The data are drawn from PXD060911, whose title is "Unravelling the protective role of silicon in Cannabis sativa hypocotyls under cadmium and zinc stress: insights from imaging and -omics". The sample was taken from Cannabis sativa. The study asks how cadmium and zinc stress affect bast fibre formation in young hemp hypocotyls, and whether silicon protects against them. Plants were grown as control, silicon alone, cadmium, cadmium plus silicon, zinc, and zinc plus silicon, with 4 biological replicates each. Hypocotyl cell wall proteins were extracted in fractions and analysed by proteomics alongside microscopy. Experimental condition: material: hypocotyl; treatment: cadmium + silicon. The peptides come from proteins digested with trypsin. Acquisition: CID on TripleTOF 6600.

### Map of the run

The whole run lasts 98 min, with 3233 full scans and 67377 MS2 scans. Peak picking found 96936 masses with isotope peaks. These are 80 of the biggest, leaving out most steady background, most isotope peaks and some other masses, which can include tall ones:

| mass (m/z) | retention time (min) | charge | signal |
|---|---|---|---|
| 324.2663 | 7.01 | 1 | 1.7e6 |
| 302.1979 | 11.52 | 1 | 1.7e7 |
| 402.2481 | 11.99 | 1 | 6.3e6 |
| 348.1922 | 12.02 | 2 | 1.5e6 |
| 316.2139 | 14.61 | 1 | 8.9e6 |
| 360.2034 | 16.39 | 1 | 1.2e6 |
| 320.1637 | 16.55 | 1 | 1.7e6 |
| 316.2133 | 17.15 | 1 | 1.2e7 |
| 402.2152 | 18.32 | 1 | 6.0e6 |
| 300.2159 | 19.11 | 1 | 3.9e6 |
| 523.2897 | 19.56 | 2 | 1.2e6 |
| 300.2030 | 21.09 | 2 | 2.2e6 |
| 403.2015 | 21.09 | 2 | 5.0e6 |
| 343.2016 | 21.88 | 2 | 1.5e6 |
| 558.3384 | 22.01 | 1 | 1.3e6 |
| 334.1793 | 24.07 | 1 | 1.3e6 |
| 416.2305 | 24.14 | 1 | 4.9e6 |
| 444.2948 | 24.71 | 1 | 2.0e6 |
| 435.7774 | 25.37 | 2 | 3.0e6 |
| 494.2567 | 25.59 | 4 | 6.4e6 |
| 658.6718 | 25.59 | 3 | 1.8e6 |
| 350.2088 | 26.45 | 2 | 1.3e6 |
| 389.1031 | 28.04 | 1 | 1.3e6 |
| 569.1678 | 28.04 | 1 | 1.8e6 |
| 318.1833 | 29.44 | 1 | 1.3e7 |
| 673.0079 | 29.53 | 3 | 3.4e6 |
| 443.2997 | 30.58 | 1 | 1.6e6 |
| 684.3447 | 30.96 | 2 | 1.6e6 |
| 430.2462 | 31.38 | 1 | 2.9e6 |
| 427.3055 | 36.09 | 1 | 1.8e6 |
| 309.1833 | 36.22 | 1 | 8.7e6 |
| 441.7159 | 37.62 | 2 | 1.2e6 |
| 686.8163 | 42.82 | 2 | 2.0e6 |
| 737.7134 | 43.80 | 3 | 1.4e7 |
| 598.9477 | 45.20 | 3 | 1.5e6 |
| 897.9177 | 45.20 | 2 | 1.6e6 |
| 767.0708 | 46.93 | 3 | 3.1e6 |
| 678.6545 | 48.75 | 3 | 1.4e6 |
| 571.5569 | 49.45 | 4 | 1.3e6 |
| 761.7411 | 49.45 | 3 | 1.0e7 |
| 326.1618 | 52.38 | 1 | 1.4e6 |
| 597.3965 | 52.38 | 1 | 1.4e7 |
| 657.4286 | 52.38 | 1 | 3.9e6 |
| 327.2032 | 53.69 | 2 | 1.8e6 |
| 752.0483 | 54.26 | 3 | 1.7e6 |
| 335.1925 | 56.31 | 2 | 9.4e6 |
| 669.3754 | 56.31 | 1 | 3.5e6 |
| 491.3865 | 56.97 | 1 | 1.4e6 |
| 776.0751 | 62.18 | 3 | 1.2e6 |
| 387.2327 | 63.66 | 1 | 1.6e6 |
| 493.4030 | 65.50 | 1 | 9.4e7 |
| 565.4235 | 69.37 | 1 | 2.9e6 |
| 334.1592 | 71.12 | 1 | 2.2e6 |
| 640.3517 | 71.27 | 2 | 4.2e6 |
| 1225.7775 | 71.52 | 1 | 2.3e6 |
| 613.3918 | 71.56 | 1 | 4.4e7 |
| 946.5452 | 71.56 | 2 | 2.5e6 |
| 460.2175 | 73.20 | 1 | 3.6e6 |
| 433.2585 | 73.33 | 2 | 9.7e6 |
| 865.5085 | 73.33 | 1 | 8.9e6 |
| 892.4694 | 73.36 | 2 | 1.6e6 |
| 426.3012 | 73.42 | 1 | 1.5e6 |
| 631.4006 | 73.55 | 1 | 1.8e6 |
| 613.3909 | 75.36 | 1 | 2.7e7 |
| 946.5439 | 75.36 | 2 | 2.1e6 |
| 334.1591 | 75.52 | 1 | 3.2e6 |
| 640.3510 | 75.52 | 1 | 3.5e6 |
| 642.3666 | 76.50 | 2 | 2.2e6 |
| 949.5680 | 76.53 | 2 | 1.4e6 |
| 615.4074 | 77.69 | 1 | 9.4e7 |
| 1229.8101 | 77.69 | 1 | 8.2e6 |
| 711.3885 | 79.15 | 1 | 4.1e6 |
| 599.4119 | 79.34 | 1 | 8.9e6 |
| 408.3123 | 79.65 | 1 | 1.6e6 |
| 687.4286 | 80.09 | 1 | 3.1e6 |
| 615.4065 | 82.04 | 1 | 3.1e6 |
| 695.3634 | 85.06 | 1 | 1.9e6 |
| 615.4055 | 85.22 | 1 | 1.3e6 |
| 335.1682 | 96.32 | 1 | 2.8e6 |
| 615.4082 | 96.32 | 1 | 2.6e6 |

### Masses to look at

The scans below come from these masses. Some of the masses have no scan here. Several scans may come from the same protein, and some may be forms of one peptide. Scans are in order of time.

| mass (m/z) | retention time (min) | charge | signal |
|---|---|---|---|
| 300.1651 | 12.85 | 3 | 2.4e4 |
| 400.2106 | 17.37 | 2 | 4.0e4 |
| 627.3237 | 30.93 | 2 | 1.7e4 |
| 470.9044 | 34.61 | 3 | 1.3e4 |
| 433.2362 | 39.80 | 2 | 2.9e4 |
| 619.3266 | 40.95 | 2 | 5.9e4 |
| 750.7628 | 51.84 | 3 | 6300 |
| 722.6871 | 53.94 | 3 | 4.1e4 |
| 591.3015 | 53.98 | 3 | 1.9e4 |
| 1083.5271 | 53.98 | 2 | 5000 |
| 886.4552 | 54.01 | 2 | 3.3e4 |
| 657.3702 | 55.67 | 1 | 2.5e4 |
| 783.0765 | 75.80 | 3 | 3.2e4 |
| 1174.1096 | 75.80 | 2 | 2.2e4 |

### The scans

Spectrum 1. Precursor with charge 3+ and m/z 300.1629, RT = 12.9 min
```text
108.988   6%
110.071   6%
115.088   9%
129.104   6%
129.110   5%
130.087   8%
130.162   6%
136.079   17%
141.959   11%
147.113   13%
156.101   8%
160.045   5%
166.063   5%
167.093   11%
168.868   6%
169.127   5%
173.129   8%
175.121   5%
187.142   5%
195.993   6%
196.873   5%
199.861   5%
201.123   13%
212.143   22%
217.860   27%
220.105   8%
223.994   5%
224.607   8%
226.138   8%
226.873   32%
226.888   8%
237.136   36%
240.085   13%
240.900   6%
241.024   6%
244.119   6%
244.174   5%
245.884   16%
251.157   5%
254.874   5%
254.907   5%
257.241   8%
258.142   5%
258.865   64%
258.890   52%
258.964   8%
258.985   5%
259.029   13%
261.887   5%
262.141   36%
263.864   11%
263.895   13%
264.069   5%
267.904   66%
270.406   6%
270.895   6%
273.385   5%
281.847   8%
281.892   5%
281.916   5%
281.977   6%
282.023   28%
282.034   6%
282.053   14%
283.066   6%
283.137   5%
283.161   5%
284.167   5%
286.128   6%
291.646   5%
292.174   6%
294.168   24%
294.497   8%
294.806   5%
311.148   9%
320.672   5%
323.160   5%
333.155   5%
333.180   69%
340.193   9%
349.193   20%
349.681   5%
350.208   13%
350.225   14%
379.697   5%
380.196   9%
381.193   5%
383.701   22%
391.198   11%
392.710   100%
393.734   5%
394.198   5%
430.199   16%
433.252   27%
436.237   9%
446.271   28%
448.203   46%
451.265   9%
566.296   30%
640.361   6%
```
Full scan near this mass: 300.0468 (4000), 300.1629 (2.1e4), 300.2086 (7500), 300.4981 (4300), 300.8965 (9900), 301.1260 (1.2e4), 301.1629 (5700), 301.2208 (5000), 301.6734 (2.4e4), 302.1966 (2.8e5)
Fragment annotation: 147.113 (y1 +K), 262.141 (y2 +D), 333.180 (y3 +A), 167.093 (y3++), 448.203 (y4 +D), 224.607 (y4++), 237.136 (b2 +VH), 350.225 (b3 +I), 451.265 (b4 +T), 226.138 (b4++), 566.296 (b5 +D), 129.104 (y1-H2O), 130.087 (y1-NH3), 430.199 (y4-H2O), 323.160 (y6-NH3++), 391.198 (y7-H2O++), 110.071 (imm H)
Call: VHITDADK, 65%
Protein: alpha-D-xyloside xylohydrolase (F8388_015154, A0A7J6HJH0), if the peptide is right

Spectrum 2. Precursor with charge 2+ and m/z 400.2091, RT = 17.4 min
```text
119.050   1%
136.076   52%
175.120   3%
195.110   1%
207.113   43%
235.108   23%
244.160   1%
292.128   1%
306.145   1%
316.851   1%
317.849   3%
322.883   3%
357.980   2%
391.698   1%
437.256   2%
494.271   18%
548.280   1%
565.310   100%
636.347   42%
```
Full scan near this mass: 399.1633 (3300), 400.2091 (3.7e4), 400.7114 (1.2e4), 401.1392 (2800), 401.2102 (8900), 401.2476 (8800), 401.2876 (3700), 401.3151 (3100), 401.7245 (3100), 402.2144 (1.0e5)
Fragment annotation: 175.120 (y1 +R), 437.256 (y3 +YV), 494.271 (y4 +G), 565.310 (y5 +A), 636.347 (y6 +A), 235.108 (b2 +YA), 306.145 (b3 +A), 548.280 (y5-NH3), 207.113 (a2), 391.698 (p-NH3++), 292.128 (int. AGY), 136.076 (imm Y)
Call: YAAGYVR, 98%
Protein: Fibronectin type III-like domain-containing protein (A0A803Q8X3)

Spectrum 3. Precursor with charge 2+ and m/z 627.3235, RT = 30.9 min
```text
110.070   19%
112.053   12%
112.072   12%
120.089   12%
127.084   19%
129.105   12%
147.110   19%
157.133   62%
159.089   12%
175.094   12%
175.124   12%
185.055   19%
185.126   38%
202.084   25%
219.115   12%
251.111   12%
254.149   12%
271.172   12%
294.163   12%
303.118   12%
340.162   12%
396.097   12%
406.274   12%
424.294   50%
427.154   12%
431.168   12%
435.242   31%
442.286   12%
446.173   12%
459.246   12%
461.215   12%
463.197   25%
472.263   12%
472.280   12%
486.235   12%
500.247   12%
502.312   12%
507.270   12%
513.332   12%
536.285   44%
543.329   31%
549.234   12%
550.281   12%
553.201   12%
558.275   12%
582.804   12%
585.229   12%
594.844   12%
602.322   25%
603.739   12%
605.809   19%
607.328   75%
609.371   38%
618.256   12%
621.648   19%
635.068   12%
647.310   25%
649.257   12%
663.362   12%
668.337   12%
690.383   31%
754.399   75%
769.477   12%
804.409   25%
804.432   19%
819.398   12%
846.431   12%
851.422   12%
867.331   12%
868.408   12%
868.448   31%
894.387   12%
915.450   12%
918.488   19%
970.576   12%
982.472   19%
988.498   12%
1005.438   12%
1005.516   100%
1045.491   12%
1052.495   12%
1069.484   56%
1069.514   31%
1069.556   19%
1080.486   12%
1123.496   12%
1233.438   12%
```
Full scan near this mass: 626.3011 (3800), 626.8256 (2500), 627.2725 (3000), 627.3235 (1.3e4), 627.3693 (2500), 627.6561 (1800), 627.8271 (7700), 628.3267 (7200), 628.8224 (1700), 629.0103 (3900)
Fragment annotation: 435.242 (y3 +LM[+15.9949]R), 536.285 (y4 +T), 607.328 (y5 +A), 754.399 (y6 +F), 868.448 (y7 +N), 982.472 (y8 +N), 1069.514 (y9 +S), 185.126 (b2 +AI), 500.247 (b5 +SNN), 647.310 (b6 +F), 819.398 (b8 +AT), 543.329 (y5-CH4SO), 804.432 (y7-CH4SO), 851.422 (y7-NH3), 1005.516 (y9-CH4SO), 1052.495 (y9-NH3), 582.804 (y10-H2O++), 254.149 (b3-H2O), 915.450 (b9-NH3), 157.133 (a2), 463.197 (int. SNNF)
Call: AISNNFATLM[+15.9949]R, 99%
Protein: Fibronectin type III-like domain-containing protein (A0A803Q8X3)

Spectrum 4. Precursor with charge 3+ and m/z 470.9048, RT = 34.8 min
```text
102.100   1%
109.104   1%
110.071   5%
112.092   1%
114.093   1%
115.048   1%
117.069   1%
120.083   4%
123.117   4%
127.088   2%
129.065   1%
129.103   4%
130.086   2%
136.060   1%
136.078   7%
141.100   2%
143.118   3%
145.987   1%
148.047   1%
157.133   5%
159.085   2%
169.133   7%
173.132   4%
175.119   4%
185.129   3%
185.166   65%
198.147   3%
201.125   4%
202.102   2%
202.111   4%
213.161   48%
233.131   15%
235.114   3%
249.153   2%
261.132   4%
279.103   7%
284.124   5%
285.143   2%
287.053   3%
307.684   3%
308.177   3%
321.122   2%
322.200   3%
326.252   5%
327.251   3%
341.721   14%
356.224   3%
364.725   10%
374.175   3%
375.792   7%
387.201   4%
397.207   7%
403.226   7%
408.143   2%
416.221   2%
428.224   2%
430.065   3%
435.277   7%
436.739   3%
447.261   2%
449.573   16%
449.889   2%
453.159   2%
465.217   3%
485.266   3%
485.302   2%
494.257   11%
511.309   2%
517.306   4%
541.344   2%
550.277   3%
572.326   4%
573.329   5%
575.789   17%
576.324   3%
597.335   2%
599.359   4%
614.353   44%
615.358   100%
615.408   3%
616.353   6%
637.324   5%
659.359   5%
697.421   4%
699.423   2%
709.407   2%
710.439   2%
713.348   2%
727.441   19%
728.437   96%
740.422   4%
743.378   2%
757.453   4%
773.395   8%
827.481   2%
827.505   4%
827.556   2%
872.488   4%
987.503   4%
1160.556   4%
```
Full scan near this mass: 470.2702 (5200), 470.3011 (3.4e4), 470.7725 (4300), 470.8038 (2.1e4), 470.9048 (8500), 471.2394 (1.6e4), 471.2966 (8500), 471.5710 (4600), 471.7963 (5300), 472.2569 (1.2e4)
Fragment annotation: 175.119 (y1 +R), 435.277 (y3 +LF), 572.326 (y4 +H), 659.359 (y5 +S), 773.395 (y6 +N), 387.201 (y6++), 872.488 (y7 +V), 436.739 (y7++), 987.503 (y8 +D), 494.257 (y8++), 575.789 (y9++ +Y), 261.132 (b2 +M[+15.9949]I), 428.224 (y7-NH3++), 233.131 (a2), 465.217 (p-NH3+++), 110.071 (imm H), 120.083 (imm F), 136.078 (imm Y)
Call: M[+15.9949]IYDVNSHLFR, 90%
Protein: Wound-induced basic protein (F8388_009146, A0A7J6FA20)

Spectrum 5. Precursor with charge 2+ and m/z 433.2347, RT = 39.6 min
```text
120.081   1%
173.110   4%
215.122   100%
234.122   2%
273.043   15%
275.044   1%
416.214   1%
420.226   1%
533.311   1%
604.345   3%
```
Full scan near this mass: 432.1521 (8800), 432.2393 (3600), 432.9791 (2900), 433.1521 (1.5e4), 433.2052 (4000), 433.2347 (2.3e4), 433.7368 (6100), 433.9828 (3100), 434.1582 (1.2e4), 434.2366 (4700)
Fragment annotation: 420.226 (y3 +SWK), 533.311 (y4 +L), 604.345 (y5 +A), 234.122 (a2), 120.081 (imm F)
Call: NFALSWK, 90%
Protein: alpha-D-xyloside xylohydrolase (F8388_015154, A0A7J6HJH0)

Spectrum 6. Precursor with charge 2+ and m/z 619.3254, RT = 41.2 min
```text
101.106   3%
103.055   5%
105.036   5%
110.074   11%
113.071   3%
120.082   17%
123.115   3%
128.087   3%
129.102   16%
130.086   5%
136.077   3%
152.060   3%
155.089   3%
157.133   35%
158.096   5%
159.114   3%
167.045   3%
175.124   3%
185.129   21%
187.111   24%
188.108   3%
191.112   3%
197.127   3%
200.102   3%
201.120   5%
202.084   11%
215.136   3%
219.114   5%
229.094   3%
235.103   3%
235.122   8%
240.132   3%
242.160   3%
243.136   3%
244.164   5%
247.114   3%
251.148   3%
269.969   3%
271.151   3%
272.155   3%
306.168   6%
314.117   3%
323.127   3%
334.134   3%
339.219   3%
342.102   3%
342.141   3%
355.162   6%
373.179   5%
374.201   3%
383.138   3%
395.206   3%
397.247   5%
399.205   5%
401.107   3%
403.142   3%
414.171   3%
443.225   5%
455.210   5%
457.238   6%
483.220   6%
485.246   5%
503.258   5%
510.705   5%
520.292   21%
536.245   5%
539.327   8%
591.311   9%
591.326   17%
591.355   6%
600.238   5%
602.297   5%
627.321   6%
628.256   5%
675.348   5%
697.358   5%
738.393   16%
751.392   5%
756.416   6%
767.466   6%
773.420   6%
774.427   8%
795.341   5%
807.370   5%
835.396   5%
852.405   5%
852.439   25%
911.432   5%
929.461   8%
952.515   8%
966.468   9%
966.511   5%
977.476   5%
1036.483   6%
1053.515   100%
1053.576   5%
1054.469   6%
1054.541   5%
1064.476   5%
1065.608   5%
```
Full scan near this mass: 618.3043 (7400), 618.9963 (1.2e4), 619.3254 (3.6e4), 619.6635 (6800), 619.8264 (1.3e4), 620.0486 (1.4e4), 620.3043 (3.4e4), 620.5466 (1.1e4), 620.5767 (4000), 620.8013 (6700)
Against scan 3, the neutral mass is about 16.00 Da lighter. Recurring here: scan 3's b2. Moved by the same mass: scan 3's y4 to 520.292, y5 to 591.326, y6 to 738.393, y7 to 852.439, y8 to 966.468.
Fragment annotation: 520.292 (y4), 591.326 (y5 +A), 738.393 (y6 +F), 852.439 (y7 +N), 966.468 (y8 +N), 1053.515 (y9 +S), 185.129 (b2 +AI), 503.258 (y4-NH3), 1036.483 (y9-NH3), 483.220 (b5-NH3), 157.133 (a2), 244.164 (a3), 120.082 (imm F)
Call: AISNNFATLMR, 99%
Protein: Fibronectin type III-like domain-containing protein (A0A803Q8X3)

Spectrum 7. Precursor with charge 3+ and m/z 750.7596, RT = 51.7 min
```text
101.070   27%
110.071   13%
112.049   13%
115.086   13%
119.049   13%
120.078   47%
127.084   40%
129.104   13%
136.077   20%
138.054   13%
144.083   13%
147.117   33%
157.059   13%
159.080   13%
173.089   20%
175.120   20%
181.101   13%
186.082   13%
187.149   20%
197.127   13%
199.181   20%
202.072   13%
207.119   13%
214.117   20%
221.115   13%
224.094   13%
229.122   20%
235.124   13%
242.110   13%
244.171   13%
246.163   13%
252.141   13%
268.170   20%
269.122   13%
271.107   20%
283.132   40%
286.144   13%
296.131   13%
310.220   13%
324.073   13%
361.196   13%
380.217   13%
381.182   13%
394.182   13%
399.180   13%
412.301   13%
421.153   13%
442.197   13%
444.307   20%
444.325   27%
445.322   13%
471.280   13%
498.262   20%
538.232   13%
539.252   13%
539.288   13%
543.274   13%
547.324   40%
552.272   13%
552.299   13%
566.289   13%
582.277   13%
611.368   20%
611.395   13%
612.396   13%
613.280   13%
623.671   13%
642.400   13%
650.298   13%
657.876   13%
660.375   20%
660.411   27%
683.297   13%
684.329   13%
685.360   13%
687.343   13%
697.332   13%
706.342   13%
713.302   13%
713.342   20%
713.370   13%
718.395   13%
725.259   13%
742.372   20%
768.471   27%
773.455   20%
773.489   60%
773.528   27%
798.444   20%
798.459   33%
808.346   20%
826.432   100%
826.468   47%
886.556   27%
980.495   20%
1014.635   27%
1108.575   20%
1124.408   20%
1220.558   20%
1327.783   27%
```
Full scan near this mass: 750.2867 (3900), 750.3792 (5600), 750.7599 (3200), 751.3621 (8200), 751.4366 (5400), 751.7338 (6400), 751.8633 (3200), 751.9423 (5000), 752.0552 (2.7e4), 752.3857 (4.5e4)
Fragment annotation: 175.120 (y1 +R), 547.324 (y5), 660.411 (y6 +I), 773.489 (y7 +L), 886.556 (y8 +L), 1014.635 (y9 +Q), 1327.783 (y12 +GQQ), 826.468 (y15++ +NLP), 713.370 (b6), 826.432 (b7 +L), 1108.575 (b10 +PGQ), 642.400 (y6-H2O), 582.277 (b5-NH3), 101.070 (imm Q)
Call: DRVDLNLPGQQQLLITTVAR, 99%
Protein: Fibronectin type III-like domain-containing protein (A0A803Q8X3)

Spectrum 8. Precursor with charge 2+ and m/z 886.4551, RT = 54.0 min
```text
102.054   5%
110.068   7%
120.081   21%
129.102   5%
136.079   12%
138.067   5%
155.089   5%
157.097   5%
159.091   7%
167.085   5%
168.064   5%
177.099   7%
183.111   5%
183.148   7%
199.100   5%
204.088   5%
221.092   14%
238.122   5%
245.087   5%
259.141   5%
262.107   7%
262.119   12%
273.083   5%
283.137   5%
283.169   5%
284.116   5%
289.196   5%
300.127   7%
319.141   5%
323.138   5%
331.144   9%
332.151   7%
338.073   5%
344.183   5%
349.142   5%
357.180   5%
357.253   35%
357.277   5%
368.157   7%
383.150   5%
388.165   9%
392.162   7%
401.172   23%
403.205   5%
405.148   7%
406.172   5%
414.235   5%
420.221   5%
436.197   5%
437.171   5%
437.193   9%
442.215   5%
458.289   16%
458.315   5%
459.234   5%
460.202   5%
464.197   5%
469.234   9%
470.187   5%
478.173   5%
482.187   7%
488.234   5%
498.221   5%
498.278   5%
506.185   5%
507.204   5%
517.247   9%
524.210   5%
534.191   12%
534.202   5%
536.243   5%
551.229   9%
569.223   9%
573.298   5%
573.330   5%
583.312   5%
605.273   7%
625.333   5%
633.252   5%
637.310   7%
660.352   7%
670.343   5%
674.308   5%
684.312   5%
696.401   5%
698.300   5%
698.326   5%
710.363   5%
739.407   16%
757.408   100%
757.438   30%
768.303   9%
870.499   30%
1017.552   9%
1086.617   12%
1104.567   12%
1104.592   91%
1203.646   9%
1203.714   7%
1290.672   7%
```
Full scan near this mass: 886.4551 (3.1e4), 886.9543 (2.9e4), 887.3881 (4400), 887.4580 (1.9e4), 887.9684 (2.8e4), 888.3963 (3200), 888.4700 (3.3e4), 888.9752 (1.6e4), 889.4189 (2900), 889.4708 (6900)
Fragment annotation: 357.253 (y3 +PLK), 458.289 (y4 +T), 573.330 (y5 +D), 660.352 (y6 +S), 757.408 (y7 +P), 870.499 (y8 +I), 1017.552 (y9 +F), 1104.592 (y10 +S), 1203.646 (y11 +V), 1290.672 (y12 +S), 221.092 (b2 +YG), 368.157 (b3 +F), 129.102 (y1-H2O), 739.407 (y7-H2O), 464.197 (b4-H2O), 551.229 (b5-H2O), 262.119 (int. FN), 319.141 (int. GFN), 406.172 (int. GFNS), 498.221 (int. PSDTP), 120.081 (imm F)
Call: YGFNSVSFIPSDTPLK, 99%
Protein: L-ascorbate oxidase homolog (LOC115698911, A0AB40EA70)

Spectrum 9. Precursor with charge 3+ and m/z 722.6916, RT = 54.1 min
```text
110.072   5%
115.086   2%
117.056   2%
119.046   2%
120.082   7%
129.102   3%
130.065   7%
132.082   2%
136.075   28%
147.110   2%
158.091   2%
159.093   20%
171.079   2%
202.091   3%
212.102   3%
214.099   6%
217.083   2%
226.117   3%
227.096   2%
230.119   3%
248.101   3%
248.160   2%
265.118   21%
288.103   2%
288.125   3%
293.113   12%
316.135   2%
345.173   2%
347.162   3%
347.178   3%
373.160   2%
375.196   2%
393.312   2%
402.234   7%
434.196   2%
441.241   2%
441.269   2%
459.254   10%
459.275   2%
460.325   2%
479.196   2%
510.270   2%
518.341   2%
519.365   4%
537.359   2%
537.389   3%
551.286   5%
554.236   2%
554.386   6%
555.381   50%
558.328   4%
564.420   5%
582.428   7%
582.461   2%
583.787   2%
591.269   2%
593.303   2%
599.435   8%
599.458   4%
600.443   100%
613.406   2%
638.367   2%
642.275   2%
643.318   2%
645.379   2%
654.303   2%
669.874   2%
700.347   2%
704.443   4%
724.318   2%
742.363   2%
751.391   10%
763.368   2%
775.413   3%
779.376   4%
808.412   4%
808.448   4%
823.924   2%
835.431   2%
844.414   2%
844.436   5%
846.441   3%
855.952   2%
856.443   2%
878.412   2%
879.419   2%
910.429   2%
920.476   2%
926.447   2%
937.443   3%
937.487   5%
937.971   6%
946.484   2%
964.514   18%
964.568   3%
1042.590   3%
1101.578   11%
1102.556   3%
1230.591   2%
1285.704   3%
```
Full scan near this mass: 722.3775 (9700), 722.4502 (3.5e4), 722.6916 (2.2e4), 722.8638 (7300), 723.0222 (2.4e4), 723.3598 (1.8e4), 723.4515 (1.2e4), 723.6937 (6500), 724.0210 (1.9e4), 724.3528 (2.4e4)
Fragment annotation: 147.110 (y1 +K), 248.160 (y2 +T), 402.234 (y4 +PG), 459.254 (y5 +G), 558.328 (y6 +V), 808.412 (y8 +SY), 964.514 (y10 +GV), 1101.578 (y11 +H), 551.286 (y11++), 1285.704 (y13 +AL), 751.391 (y15++ +SE), 844.436 (y16++ +W), 293.113 (b2 +YE), 479.196 (b3 +W), 129.102 (y1-H2O), 441.241 (y5-H2O), 946.484 (y10-H2O), 835.431 (y16-H2O++), 265.118 (a2), 212.102 (int. GPG), 110.072 (imm H), 136.075 (imm Y), 159.093 (imm W)
Call: YEWWSEALHGVSYVGPGTK, 99%
Protein: Fibronectin type III-like domain-containing protein (A0A803Q8X3)

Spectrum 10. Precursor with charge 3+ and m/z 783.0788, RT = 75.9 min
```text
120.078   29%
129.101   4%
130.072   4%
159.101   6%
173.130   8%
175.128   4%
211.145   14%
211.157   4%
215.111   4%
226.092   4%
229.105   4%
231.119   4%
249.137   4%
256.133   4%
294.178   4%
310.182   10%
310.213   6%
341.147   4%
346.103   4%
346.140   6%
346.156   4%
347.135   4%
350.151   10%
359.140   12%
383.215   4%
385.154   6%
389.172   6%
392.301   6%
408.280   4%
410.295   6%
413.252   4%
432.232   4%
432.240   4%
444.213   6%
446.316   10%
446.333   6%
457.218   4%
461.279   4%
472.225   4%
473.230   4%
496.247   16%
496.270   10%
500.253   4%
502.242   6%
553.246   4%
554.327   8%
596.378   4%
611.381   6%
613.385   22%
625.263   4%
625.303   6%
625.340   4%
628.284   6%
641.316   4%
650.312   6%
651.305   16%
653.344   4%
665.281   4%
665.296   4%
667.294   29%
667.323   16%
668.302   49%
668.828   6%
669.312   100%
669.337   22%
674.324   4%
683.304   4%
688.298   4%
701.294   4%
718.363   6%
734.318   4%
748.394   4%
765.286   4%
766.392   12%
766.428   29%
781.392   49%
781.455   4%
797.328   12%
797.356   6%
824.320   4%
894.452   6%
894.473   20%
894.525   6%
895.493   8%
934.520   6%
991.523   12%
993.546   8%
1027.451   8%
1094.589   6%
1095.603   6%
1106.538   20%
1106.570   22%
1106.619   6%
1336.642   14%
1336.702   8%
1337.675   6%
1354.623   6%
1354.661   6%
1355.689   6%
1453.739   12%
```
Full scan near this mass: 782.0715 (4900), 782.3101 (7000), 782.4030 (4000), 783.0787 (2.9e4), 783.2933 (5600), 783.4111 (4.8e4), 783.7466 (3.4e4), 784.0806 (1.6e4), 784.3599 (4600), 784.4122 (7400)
Fragment annotation: 310.182 (y2 +YK), 496.247 (y3 +W), 668.302 (y5 +GD), 781.392 (y6 +I), 894.473 (y7 +L), 993.546 (y8 +V), 1094.589 (y9 +T), 211.145 (b2 +IP), 310.213 (b3 +V), 554.327 (b5 +PF), 766.428 (b7 +PD), 934.520 (b9 +PA), 991.523 (b10 +G), 1106.538 (b11 +D), 1354.661 (b13 +FT), 1453.739 (b14 +V), 129.101 (y1-H2O), 748.394 (b7-H2O), 1336.642 (b13-H2O), 341.147 (int. DPAG), 461.279 (int. FTVL), 625.303 (int. PFPDPA), 120.078 (imm F), 1095.603 (y9 13C)
Call: IPVPFPDPAGDFTVLIGDWYK, 99%
Protein: L-ascorbate oxidase homolog (LOC115698911, A0AB40EA70)

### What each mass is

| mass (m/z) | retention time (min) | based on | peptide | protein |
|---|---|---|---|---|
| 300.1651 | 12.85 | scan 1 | VHITDADK (uncertain) | alpha-D-xyloside xylohydrolase (A0A7J6HJH0), if the peptide is right |
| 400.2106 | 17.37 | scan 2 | YAAGYVR | Fibronectin type III-like domain-containing protein (A0A803Q8X3) |
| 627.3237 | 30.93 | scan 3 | AISNNFATLM[+15.9949]R | Fibronectin type III-like domain-containing protein (A0A803Q8X3) |
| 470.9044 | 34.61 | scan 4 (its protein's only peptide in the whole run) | M[+15.9949]IYDVNSHLFR | Wound-induced basic protein (A0A7J6FA20) (rests on one peptide) |
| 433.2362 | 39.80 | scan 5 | NFALSWK | alpha-D-xyloside xylohydrolase (A0A7J6HJH0) |
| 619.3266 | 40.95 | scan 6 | AISNNFATLMR | Fibronectin type III-like domain-containing protein (A0A803Q8X3) |
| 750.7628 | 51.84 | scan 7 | DRVDLNLPGQQQLLITTVAR | Fibronectin type III-like domain-containing protein (A0A803Q8X3) |
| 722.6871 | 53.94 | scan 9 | YEWWSEALHGVSYVGPGTK | Fibronectin type III-like domain-containing protein (A0A803Q8X3) |
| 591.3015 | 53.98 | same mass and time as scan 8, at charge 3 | YGFNSVSFIPSDTPLK | L-ascorbate oxidase homolog (A0AB40EA70) |
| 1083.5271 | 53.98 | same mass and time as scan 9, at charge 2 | YEWWSEALHGVSYVGPGTK | Fibronectin type III-like domain-containing protein (A0A803Q8X3) |
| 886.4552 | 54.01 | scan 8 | YGFNSVSFIPSDTPLK | L-ascorbate oxidase homolog (A0AB40EA70) |
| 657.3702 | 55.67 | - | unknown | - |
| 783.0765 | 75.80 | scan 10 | IPVPFPDPAGDFTVLIGDWYK | L-ascorbate oxidase homolog (A0AB40EA70) |
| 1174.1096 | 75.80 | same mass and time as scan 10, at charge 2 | IPVPFPDPAGDFTVLIGDWYK | L-ascorbate oxidase homolog (A0AB40EA70) |

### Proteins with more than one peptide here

- Scans 2, 3, 6, 7 and 9: 4 peptides of Fibronectin type III-like domain-containing protein (A0A803Q8X3). These scans cover residues 86-104, 184-190, 351-361 and 501-520 of its 766 residues.
- Scans 8 and 10: 2 peptides of L-ascorbate oxidase homolog (LOC115698911, A0AB40EA70). These scans cover residues 154-174 and 372-387 of its 547 residues.